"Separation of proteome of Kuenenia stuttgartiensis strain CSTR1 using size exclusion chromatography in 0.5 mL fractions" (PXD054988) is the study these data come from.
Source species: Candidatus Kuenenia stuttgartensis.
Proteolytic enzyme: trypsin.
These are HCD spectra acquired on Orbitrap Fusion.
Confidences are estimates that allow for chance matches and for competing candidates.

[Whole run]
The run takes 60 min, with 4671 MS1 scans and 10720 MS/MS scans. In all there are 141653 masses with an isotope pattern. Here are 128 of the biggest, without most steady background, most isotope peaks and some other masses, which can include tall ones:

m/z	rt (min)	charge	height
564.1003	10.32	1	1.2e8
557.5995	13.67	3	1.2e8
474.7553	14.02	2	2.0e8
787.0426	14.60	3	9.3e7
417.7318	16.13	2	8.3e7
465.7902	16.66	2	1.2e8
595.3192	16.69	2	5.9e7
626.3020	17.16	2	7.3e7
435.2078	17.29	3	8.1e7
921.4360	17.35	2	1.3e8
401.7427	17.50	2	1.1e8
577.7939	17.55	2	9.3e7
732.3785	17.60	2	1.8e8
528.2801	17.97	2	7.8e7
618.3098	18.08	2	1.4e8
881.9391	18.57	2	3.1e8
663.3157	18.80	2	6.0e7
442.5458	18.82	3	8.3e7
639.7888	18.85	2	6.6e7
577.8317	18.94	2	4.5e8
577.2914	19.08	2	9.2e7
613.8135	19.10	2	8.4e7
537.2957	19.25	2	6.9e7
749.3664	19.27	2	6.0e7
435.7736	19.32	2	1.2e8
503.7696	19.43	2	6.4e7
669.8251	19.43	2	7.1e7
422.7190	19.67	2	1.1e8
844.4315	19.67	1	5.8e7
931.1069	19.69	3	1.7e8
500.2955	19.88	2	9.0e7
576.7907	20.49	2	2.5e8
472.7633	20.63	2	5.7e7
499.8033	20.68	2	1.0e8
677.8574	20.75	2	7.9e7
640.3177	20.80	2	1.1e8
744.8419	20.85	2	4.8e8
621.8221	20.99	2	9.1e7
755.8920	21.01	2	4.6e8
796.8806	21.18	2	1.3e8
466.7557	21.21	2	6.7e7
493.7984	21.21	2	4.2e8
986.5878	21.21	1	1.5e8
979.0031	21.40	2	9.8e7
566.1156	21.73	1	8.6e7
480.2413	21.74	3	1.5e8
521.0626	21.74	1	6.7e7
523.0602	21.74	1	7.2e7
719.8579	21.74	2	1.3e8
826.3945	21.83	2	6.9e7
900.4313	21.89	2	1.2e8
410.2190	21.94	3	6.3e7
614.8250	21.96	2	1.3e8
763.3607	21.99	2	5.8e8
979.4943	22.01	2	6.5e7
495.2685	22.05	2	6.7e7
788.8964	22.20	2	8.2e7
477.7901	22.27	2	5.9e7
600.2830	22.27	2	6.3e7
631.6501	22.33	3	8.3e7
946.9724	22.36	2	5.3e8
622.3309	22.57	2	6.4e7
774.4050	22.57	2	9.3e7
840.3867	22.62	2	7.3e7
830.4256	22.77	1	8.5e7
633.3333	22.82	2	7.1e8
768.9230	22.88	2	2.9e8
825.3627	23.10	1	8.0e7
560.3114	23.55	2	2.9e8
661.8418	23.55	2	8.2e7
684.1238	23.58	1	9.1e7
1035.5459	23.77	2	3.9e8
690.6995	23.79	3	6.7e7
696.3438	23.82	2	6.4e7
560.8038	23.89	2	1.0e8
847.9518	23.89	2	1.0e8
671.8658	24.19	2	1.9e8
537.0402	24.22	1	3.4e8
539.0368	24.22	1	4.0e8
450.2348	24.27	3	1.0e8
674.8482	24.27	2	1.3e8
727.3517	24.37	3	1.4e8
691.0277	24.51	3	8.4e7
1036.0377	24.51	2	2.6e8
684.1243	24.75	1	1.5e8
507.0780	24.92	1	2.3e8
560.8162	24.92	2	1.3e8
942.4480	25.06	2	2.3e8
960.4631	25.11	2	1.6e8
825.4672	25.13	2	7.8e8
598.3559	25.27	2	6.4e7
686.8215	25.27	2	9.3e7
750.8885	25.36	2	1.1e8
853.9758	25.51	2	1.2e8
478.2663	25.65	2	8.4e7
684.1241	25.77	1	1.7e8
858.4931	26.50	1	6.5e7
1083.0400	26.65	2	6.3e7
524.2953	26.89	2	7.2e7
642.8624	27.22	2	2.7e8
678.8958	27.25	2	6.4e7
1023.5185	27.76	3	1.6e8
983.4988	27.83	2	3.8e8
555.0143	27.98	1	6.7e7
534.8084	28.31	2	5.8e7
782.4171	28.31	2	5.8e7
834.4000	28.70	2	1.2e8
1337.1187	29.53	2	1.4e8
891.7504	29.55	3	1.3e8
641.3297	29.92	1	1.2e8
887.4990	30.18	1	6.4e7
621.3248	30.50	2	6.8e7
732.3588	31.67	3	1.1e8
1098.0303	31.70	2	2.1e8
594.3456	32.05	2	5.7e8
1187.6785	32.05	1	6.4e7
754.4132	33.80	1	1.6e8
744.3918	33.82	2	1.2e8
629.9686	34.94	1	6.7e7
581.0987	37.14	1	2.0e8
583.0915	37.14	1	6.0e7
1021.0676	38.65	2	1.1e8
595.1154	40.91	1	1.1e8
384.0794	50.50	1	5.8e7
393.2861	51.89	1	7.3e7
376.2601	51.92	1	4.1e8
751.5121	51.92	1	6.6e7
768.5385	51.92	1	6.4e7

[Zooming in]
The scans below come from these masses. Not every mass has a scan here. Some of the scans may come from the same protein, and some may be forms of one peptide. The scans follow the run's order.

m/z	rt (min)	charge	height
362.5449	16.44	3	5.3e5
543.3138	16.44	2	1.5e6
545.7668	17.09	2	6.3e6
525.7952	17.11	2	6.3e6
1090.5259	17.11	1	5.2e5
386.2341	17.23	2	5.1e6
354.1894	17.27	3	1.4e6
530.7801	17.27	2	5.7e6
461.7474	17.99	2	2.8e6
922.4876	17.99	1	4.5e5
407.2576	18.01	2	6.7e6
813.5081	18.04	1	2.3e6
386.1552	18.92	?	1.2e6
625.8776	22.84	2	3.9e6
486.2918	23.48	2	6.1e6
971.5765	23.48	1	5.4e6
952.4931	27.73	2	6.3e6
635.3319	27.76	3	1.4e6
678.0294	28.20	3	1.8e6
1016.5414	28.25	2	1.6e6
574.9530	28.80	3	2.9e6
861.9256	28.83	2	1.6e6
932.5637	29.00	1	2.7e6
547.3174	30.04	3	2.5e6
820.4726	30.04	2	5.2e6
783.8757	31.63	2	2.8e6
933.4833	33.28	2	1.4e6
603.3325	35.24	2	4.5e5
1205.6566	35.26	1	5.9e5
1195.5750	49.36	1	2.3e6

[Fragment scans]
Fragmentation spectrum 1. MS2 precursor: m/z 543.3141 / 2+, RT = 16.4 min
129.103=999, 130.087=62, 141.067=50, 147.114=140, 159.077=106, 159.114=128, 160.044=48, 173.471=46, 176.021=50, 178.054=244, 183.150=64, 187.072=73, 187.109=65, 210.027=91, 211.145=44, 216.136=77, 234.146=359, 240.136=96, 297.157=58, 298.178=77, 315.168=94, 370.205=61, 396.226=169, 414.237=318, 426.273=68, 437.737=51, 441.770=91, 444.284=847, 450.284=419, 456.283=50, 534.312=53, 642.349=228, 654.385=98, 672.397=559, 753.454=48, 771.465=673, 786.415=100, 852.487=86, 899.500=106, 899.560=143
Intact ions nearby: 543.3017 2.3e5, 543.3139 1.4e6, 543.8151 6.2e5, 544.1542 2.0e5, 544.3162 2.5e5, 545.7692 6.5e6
Candidates, best first: {"GEKVEVPLSK": "almost certain"}
Protein: DNA-directed RNA polymerase subunit beta' (rpoC, Q1Q127, Kuenenia stuttgartiensis)
Peaks accounted for:
y1-H2O: 129.10
y1-NH3: 130.09
y1: 147.11
a2: 159.08
PL-CO internal: 183.15
b2: 187.07
PL internal: 211.15
y2-H2O: 216.14
y2: 234.15
b3-H2O: 297.16
PLS internal: 298.18
b3: 315.17
b7++: 370.21
b4-H2O: 396.23
b4: 414.24
y4-H2O: 426.27
y8-NH3++: 441.77
y4: 444.28
y8++: 450.28
KVEV internal: 456.28
prec-H2O++: 534.31
b6: 642.35
y6-H2O: 654.39
y6: 672.40
y7-H2O: 753.45
y7: 771.47
b8: 852.49
y8: 899.56

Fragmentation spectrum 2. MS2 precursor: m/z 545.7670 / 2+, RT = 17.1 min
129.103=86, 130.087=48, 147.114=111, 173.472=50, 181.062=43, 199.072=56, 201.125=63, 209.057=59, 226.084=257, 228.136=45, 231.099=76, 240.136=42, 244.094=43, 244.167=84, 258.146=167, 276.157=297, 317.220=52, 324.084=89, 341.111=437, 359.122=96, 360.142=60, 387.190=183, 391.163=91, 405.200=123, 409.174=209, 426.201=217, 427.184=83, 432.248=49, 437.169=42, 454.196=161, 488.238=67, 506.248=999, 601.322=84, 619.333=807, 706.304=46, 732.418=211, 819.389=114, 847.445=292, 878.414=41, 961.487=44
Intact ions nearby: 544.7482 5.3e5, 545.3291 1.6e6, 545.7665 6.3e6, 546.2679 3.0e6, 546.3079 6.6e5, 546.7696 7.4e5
Candidates, best first: {"ENDLITEEK": "almost certain"}
Protein: DNA-directed RNA polymerase subunit beta' (rpoC, Q1Q127, Kuenenia stuttgartiensis)
Peaks accounted for:
y1-H2O: 129.10
y1-NH3: 130.09
y1: 147.11
b2-H2O: 226.08
TE internal: 231.10
b2: 244.09
y2-H2O: 258.15
y2: 276.16
b3-H2O: 341.11
b3: 359.12
TEE internal: 360.14
y3-H2O: 387.19
y3: 405.20
b4-H2O: 454.20
y4-H2O: 488.24
y4: 506.25
y5-H2O: 601.32
y5: 619.33
y6: 732.42
y7: 847.45
y8: 961.49

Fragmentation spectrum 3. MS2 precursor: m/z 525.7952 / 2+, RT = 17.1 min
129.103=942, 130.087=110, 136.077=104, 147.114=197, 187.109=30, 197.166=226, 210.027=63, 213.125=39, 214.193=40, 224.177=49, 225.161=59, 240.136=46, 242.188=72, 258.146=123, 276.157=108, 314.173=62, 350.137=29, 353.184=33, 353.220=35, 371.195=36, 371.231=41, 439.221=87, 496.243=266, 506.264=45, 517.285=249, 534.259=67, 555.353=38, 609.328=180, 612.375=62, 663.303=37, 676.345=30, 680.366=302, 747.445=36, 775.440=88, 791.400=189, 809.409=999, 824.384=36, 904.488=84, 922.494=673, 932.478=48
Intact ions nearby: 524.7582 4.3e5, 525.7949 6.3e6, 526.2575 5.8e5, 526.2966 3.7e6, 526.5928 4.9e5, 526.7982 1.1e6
Candidates, best first: {"KIEALGYEK": "almost certain"}
Protein: DNA-directed RNA polymerase subunit beta' (rpoC, Q1Q127, Kuenenia stuttgartiensis)
Peaks accounted for:
y1-H2O: 129.10
y1-NH3: 130.09
immonium Y: 136.08
y1: 147.11
b4-NH3++: 213.13
a2: 214.19
b2-H2O: 224.18
b2-NH3: 225.16
b2: 242.19
y2-H2O: 258.15
y2: 276.16
IEA internal: 314.17
GYE internal: 350.14
b3-H2O: 353.22
EALG internal: 371.20
b3: 371.23
y3: 439.22
y4: 496.24
prec-NH3++: 517.29
b5: 555.35
y5: 609.33
b6: 612.38
y6: 680.37
a7: 747.45
b7: 775.44
y7-H2O: 791.40
y7: 809.41
b8: 904.49
y8: 922.49

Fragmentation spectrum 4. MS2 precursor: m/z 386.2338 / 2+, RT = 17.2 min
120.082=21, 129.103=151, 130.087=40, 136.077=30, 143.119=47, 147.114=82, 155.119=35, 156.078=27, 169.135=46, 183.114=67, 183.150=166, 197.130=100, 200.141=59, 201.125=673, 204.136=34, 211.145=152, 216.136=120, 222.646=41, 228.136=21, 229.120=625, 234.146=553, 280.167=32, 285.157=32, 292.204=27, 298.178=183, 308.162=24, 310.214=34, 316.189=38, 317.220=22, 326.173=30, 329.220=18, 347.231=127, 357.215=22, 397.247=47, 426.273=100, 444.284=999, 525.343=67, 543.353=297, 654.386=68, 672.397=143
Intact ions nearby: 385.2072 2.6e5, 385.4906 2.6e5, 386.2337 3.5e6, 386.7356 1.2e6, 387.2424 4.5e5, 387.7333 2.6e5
Relative to scan 1, the neutral mass is about 314.16 Da lighter. The peaks in common include scan 1's y1, y2, y4 and y6.
Candidates, best first: {"VEVPLSK": "almost certain"}
Protein: DNA-directed RNA polymerase subunit beta' (rpoC, Q1Q127, Kuenenia stuttgartiensis)
Peaks accounted for:
y1-H2O: 129.10
y1-NH3: 130.09
y1: 147.11
VP-CO internal: 169.14
PL-CO internal: 183.15
VP internal: 197.13
a2: 201.13
PL internal: 211.15
y2-H2O: 216.14
y4++: 222.65
b2: 229.12
y2: 234.15
PLS-H2O internal: 280.17
PLS internal: 298.18
EVP-H2O internal: 308.16
VPL internal: 310.21
EVP internal: 326.17
y3-H2O: 329.22
y3: 347.23
VPLS internal: 397.25
y4-H2O: 426.27
y4: 444.28
y5-H2O: 525.34
y5: 543.35
y6-H2O: 654.39
y6: 672.40

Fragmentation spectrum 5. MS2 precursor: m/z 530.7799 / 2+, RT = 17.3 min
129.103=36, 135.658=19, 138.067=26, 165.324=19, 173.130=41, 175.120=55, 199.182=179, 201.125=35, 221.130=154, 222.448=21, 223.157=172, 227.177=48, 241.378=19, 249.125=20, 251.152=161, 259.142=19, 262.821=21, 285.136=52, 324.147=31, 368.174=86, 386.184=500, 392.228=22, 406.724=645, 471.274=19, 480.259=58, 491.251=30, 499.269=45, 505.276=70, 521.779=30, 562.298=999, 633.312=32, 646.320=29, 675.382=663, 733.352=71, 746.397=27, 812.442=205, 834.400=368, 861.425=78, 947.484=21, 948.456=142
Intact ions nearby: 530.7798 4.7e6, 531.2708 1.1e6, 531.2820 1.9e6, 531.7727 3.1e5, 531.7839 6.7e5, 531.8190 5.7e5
Candidates, best first: {"TFHIGGTATR": "almost certain"}
Protein: DNA-directed RNA polymerase subunit beta' (rpoC, Q1Q127, Kuenenia stuttgartiensis)
Peaks accounted for:
y1: 175.12
a2: 221.13
HI-CO internal: 223.16
b2: 249.13
HI internal: 251.15
y2-NH3: 259.14
FH internal: 285.14
b3-H2O: 368.17
b3: 386.18
y8++: 406.72
a4: 471.27
y9++: 480.26
b4: 499.27
y5: 505.28
prec-H2O++: 521.78
y6: 562.30
y7: 675.38
y8: 812.44
Likely co-fragmented peptide: ISDIEVEEK, 2+, precursor 531.27. Ions: b2 201.13, y5 633.31, y6 746.40, y7 861.43, y8 948.46

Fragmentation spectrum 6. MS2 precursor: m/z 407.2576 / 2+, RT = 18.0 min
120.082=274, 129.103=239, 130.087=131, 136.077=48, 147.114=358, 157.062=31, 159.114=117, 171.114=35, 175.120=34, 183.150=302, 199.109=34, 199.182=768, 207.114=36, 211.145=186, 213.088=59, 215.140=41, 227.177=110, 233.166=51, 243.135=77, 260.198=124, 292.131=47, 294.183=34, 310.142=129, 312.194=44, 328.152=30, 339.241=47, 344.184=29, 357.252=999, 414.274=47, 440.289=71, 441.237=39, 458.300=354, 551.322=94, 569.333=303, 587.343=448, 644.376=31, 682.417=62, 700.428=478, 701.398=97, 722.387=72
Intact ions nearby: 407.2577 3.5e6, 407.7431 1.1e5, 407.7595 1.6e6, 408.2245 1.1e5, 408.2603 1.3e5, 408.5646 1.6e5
Candidates, best first: {"IIETPIK": "almost certain"}
Protein: DNA-directed RNA polymerase subunit beta' (rpoC, Q1Q127, Kuenenia stuttgartiensis)
Peaks accounted for:
y1-H2O: 129.10
y1-NH3: 130.09
y1: 147.11
TP-CO internal: 171.11
PI-CO internal: 183.15
TP internal: 199.11
a2: 199.18
PI internal: 211.15
IE-CO internal: 215.14
b2: 227.18
IE internal: 243.14
y2: 260.20
TPI-H2O internal: 294.18
ETP-H2O internal: 310.14
TPI internal: 312.19
ETP internal: 328.15
y3-H2O: 339.24
IET internal: 344.18
y3: 357.25
y4-H2O: 440.29
IETP internal: 441.24
y4: 458.30
y5-H2O: 569.33
y5: 587.34
y6-H2O: 682.42
y6: 700.43

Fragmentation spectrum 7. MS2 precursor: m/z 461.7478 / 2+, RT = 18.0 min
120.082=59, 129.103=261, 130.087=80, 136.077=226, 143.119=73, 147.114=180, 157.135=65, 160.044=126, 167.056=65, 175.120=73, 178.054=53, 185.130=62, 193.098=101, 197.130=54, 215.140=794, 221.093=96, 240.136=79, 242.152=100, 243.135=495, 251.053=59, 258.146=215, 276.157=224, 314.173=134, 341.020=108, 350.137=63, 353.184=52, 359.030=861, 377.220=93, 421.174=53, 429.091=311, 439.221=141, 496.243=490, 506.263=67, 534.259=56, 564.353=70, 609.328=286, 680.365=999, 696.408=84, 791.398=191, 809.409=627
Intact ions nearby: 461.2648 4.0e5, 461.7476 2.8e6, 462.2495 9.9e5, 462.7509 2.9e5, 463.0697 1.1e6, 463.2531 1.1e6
Compared with scan 3, the neutral mass is about 128.09 Da lighter. Shared peaks include that scan's y1, y2, y3, y4, y5, y6 and y7. Moved by the same mass: that scan's b3 to 243.14 (b2 here).
Candidates, best first: {"IEALGYEK": "almost certain"}
Protein: DNA-directed RNA polymerase subunit beta' (rpoC, Q1Q127, Kuenenia stuttgartiensis)
Peaks accounted for:
y1-H2O: 129.10
y1-NH3: 130.09
immonium Y: 136.08
y1: 147.11
AL-CO internal: 157.14
AL internal: 185.13
GY-CO internal: 193.10
a2: 215.14
GY internal: 221.09
ALG internal: 242.15
b2: 243.14
y2-H2O: 258.15
y2: 276.16
b3: 314.17
GYE internal: 350.14
y3: 439.22
y4: 496.24
y5: 609.33
y6: 680.37
y7-H2O: 791.40
y7: 809.41

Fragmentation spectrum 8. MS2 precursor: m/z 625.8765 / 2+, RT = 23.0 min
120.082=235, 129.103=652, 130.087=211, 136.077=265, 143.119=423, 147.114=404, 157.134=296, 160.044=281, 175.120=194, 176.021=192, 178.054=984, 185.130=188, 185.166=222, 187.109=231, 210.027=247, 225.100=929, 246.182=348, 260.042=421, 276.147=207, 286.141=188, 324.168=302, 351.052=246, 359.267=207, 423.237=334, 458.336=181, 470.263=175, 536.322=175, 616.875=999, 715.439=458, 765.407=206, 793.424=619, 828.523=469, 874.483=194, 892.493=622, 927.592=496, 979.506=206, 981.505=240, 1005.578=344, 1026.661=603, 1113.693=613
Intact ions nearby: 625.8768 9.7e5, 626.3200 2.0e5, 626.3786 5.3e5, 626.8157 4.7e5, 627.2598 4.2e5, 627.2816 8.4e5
Candidates, best first: {"HSVVLGAEVLVK": "almost certain"}
Protein: DNA-directed RNA polymerase subunit beta' (rpoC, Q1Q127, Kuenenia stuttgartiensis)
Peaks accounted for:
y1-H2O: 129.10
y1-NH3: 130.09
y1: 147.11
SV internal: 187.11
b2: 225.10
y2: 246.18
b3: 324.17
y3: 359.27
b4: 423.24
y4: 458.34
b5: 536.32
prec-H2O++: 616.88
y7: 715.44
b8: 793.42
y8: 828.52
b9-H2O: 874.48
b9: 892.49
y9: 927.59
b10: 1005.58
y10: 1026.66
y11: 1113.69

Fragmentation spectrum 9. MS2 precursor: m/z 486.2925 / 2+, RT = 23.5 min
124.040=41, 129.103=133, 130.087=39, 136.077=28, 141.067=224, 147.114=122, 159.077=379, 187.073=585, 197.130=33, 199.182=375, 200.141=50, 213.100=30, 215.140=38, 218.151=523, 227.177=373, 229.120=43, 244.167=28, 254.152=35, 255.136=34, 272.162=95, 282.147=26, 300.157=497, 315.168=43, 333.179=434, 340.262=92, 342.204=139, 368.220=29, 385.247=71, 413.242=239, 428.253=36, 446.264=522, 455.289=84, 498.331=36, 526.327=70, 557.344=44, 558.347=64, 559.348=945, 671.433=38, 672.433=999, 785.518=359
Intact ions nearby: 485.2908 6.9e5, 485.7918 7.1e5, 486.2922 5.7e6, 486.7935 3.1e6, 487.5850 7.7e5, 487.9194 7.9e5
Candidates, best first: {"GEILIIDAK": "almost certain"}
Protein: DNA-directed RNA polymerase subunit beta' (rpoC, Q1Q127, Kuenenia stuttgartiensis)
Peaks accounted for:
y1-H2O: 129.10
y1-NH3: 130.09
y1: 147.11
a2: 159.08
b2: 187.07
IL-CO internal: 199.18
y2-H2O: 200.14
y2: 218.15
IL internal: 227.18
ID internal: 229.12
a3: 272.16
b3-H2O: 282.15
b3: 300.16
y3-H2O: 315.17
y3: 333.18
ILI internal: 340.26
IID internal: 342.20
a4: 385.25
b4: 413.24
y4-H2O: 428.25
y4: 446.26
LIID internal: 455.29
a5: 498.33
b5: 526.33
y5: 559.35
y6: 672.43
y7: 785.52

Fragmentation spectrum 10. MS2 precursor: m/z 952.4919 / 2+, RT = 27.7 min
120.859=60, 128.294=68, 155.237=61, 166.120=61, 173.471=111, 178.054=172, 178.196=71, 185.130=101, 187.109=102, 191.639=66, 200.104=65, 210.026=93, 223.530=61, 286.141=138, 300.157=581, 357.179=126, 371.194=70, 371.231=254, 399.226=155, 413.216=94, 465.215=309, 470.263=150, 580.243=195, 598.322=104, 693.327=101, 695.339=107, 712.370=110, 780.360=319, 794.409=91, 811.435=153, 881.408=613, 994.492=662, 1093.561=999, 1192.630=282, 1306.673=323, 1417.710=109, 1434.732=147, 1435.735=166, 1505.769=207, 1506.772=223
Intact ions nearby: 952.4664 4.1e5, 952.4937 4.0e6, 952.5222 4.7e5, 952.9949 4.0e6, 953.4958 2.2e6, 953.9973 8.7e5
Candidates, best first: {"LADVAQNVVITSLDC[Carbamidomethyl]GTK": "almost certain"}
Protein: DNA-directed RNA polymerase subunit beta' (rpoC, Q1Q127, Kuenenia stuttgartiensis)
Peaks accounted for:
b2: 185.13
AQ internal: 200.10
ADV internal: 286.14
b3: 300.16
ADVA internal: 357.18
a4: 371.23
b4: 399.23
VAQN internal: 413.22
y4: 465.22
b5: 470.26
y5: 580.24
b6: 598.32
y6: 693.33
b7-NH3: 695.34
b7: 712.37
y7: 780.36
b8-NH3: 794.41
b8: 811.44
y8: 881.41
y9: 994.49
y10: 1093.56
y11: 1192.63
y12: 1306.67
y13-NH3: 1417.71
y13: 1434.73
y13 isotope: 1435.74
y14: 1505.77
y14 isotope: 1506.77

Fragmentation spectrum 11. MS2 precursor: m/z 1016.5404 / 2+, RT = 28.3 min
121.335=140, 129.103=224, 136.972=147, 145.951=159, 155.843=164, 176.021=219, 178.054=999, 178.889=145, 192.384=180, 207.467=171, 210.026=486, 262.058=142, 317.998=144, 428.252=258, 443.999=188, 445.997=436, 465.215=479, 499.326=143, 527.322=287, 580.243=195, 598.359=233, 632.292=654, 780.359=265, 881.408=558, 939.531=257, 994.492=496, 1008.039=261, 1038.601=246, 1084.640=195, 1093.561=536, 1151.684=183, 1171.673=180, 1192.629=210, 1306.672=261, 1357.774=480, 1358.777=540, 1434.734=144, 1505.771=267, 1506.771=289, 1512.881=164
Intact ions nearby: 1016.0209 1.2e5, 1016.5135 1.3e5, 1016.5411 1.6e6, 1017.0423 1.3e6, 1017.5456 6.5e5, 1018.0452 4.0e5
Compared with scan 10, the neutral mass is about 128.10 Da heavier. The peaks in common include that scan's y7, y8, y9, y10, y11, y12, y13 and y14. Moved by the same mass: scan 10's b3 to 428.25 (b4 here), b4 to 527.32 (b5 here), b5 to 598.36 (b6 here), b8 to 939.53 (b9 here).
Candidates, best first: {"KLADVAQNVVITSLDC[Carbamidomethyl]GTK": "almost certain"}
Protein: DNA-directed RNA polymerase subunit beta' (rpoC, Q1Q127, Kuenenia stuttgartiensis)
Peaks accounted for:
y1-H2O: 129.10
b4: 428.25
y4: 465.22
a5: 499.33
b5: 527.32
y5: 580.24
b6: 598.36
y7: 780.36
y8: 881.41
b9: 939.53
y9: 994.49
prec-NH3++: 1008.04
b10: 1038.60
y10: 1093.56
b11: 1151.68
y11: 1192.63
y12: 1306.67
y13: 1434.73
y14: 1505.77
y14 isotope: 1506.77

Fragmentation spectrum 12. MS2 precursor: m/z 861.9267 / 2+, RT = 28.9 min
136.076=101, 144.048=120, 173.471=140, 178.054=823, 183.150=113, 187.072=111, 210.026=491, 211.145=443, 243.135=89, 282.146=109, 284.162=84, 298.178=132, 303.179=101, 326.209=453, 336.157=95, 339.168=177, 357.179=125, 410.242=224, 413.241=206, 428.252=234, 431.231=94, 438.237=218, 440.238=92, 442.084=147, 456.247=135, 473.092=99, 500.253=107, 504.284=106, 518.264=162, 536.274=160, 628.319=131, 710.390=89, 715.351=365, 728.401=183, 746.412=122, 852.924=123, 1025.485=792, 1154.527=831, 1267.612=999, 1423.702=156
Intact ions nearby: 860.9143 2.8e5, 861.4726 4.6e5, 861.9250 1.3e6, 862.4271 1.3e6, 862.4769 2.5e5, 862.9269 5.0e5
Candidates, best first: {"EGLGVLEYFSSTHGAR": "almost certain"}
Protein: DNA-directed RNA polymerase subunit beta' (rpoC, Q1Q127, Kuenenia stuttgartiensis)
Peaks accounted for:
immonium Y: 136.08
b2: 187.07
LE internal: 243.14
b3-H2O: 282.15
y3: 303.18
b4-H2O: 339.17
b4: 357.18
a5: 428.25
b5-H2O: 438.24
y4: 440.24
b5: 456.25
y6: 628.32
y7: 715.35
prec-H2O++: 852.92
y9: 1025.49
y10: 1154.53
y11: 1267.61
y13: 1423.70

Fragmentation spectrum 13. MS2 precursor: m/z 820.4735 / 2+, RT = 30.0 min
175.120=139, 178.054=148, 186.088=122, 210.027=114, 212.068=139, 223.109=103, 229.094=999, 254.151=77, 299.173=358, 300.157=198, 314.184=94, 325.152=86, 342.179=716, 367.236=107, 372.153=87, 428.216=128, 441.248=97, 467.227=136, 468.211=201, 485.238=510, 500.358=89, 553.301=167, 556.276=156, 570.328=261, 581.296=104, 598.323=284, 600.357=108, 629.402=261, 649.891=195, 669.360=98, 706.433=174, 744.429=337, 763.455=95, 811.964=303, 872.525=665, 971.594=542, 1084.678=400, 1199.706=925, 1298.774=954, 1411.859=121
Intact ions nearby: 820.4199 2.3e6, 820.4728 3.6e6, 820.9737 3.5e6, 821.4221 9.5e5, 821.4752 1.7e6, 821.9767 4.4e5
Candidates, best first: {"NNIVDLVKDEVIIR": "almost certain"}
Protein: DNA-directed RNA polymerase subunit beta' (rpoC, Q1Q127, Kuenenia stuttgartiensis)
Peaks accounted for:
y1: 175.12
b2-NH3: 212.07
b2: 229.09
a3: 314.18
b3-NH3: 325.15
b3: 342.18
b4: 441.25
y4: 500.36
b5: 556.28
y10++: 600.36
y5: 629.40
y11++: 649.89
b6: 669.36
y12++: 706.43
y6: 744.43
y13++: 763.46
prec-NH3++: 811.96
y7: 872.53
y8: 971.59
y9: 1084.68
y10: 1199.71
y11: 1298.77
y12: 1411.86

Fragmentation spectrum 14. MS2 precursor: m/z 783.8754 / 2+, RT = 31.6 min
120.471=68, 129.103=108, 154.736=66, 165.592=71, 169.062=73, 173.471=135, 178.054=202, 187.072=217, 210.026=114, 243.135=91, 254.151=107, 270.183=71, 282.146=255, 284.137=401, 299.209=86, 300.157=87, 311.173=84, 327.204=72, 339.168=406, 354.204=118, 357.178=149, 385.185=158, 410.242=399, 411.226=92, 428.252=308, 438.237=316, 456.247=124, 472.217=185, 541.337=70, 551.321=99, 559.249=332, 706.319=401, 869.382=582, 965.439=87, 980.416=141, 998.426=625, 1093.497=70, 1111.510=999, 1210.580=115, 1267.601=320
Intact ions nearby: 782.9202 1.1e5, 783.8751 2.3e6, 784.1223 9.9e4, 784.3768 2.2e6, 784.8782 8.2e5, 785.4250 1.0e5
Compared with scan 12, the neutral mass is about 156.10 Da lighter. Shared peaks include that scan's b2, b4 and b5. Moved by the same mass: scan 12's y4 to 284.14 (y3 here), y6 to 472.22 (y5 here), y7 to 559.25 (y6 here), y9 to 869.38 (y8 here), y10 to 998.43 (y9 here).
Candidates, best first: {"EGLGVLEYFSSTHGA": "almost certain"}
Protein: DNA-directed RNA polymerase subunit beta' (rpoC, Q1Q127, Kuenenia stuttgartiensis)
Peaks accounted for:
b2-H2O: 169.06
b2: 187.07
LE internal: 243.14
LGV internal: 270.18
b3-H2O: 282.15
y3: 284.14
b3: 300.16
GLGV internal: 327.20
b4-H2O: 339.17
b4: 357.18
y4: 385.19
a5: 428.25
b5-H2O: 438.24
b5: 456.25
y5: 472.22
b6-H2O: 551.32
y6: 559.25
y7: 706.32
y8: 869.38
y9-H2O: 980.42
y9: 998.43
y10-H2O: 1093.50
y10: 1111.51
y11: 1210.58
y12: 1267.60

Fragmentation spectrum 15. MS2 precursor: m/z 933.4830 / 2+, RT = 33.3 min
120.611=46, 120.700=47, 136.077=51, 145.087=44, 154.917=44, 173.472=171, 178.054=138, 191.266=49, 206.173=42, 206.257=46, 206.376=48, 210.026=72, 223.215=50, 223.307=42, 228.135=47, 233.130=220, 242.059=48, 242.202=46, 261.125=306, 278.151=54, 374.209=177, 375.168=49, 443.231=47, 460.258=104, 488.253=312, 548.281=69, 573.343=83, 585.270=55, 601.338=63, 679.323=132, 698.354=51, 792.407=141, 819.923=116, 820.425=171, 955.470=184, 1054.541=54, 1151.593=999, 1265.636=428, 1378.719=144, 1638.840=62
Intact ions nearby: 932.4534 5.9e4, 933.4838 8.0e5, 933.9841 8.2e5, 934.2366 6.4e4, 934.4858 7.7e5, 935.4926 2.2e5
Candidates, best first: {"GGIPYLNPVYLMSASGAR": "almost certain"}
Protein: DNA-directed RNA polymerase subunit beta' (rpoC, Q1Q127, Kuenenia stuttgartiensis)
Peaks accounted for:
immonium Y: 136.08
b3: 228.14
PY-CO internal: 233.13
PY internal: 261.13
IPY internal: 374.21
a5: 460.26
b5: 488.25
y6: 548.28
a6: 573.34
b6: 601.34
y7: 679.32
b7-NH3: 698.35
y8: 792.41
y15++: 819.92
y15++ isotope: 820.43
y9: 955.47
y10: 1054.54
y11: 1151.59
y12: 1265.64
y13: 1378.72
y15: 1638.84

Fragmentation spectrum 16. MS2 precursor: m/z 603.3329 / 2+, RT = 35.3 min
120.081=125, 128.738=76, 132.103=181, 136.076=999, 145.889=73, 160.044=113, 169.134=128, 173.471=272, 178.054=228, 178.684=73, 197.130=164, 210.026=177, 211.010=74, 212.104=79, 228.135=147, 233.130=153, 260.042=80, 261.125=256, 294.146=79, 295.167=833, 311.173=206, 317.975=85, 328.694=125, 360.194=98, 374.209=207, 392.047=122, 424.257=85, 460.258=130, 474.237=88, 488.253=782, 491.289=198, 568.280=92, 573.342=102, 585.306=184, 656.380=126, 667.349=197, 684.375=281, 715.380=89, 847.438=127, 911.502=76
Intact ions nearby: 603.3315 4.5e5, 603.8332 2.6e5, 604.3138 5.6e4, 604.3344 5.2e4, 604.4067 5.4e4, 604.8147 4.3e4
Against scan 15, the neutral mass is about 660.30 Da lighter. Recurring here: scan 15's b3 and b5. Shifted by that mass: that scan's y8 to 132.10 (y1 here), y9 to 295.17 (y2 here), y11 to 491.29 (y4 here).
Candidates, best first: {"GGIPYLNPVYL": "almost certain"}
Protein: DNA-directed RNA polymerase subunit beta' (rpoC, Q1Q127, Kuenenia stuttgartiensis)
Peaks accounted for:
y1: 132.10
immonium Y: 136.08
PV-CO internal: 169.13
PV internal: 197.13
NP internal: 212.10
b3: 228.14
PY-CO internal: 233.13
PY internal: 261.13
y2: 295.17
NPV internal: 311.17
PVY internal: 360.19
IPY internal: 374.21
LNPV internal: 424.26
a5: 460.26
NPVY internal: 474.24
b5: 488.25
y4: 491.29
PYLNP internal: 585.31
PYLNPV internal: 684.38
b7: 715.38
b9: 911.50

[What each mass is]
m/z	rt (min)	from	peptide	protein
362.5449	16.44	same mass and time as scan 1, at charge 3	GEKVEVPLSK	rpoC
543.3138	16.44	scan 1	GEKVEVPLSK	rpoC
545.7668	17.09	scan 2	ENDLITEEK	rpoC
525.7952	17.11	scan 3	KIEALGYEK	rpoC
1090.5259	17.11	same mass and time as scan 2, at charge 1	ENDLITEEK	rpoC
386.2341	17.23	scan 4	VEVPLSK	rpoC
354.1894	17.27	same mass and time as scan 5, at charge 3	TFHIGGTATR	rpoC
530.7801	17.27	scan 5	TFHIGGTATR	rpoC
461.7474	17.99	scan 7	IEALGYEK	rpoC
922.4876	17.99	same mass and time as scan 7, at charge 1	IEALGYEK	rpoC
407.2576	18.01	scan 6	IIETPIK	rpoC
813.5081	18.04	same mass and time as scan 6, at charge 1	IIETPIK	rpoC
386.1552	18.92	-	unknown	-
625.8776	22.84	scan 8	HSVVLGAEVLVK	rpoC
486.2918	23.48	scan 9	GEILIIDAK	rpoC
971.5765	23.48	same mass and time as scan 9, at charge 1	GEILIIDAK	rpoC
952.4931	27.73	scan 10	LADVAQNVVITSLDC[Carbamidomethyl]GTK	rpoC
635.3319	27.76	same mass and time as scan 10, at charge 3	LADVAQNVVITSLDC[Carbamidomethyl]GTK	rpoC
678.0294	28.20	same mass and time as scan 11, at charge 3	KLADVAQNVVITSLDC[Carbamidomethyl]GTK	rpoC
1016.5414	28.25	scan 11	KLADVAQNVVITSLDC[Carbamidomethyl]GTK	rpoC
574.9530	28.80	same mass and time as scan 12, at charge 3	EGLGVLEYFSSTHGAR	rpoC
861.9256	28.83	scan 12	EGLGVLEYFSSTHGAR	rpoC
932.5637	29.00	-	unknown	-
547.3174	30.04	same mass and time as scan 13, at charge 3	NNIVDLVKDEVIIR	rpoC
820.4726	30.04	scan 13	NNIVDLVKDEVIIR	rpoC
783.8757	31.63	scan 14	EGLGVLEYFSSTHGA	rpoC
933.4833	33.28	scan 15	GGIPYLNPVYLMSASGAR	rpoC
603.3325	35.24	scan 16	GGIPYLNPVYL	rpoC
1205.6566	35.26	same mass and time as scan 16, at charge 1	GGIPYLNPVYL	rpoC
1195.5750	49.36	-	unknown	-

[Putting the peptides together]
- Scans 1, 2, 3, 4, 5, 6, 7, 8, 9, 10, 11, 12, 13, 14, 15 and 16: 16 peptides of DNA-directed RNA polymerase subunit beta' (rpoC, Q1Q127, Kuenenia stuttgartiensis). These scans cover residues 704-721, 744-750, 755-770, 789-807, 818-827, 836-858, 861-869, 924-933, 970-978 and 985-996 of its 1369 residues.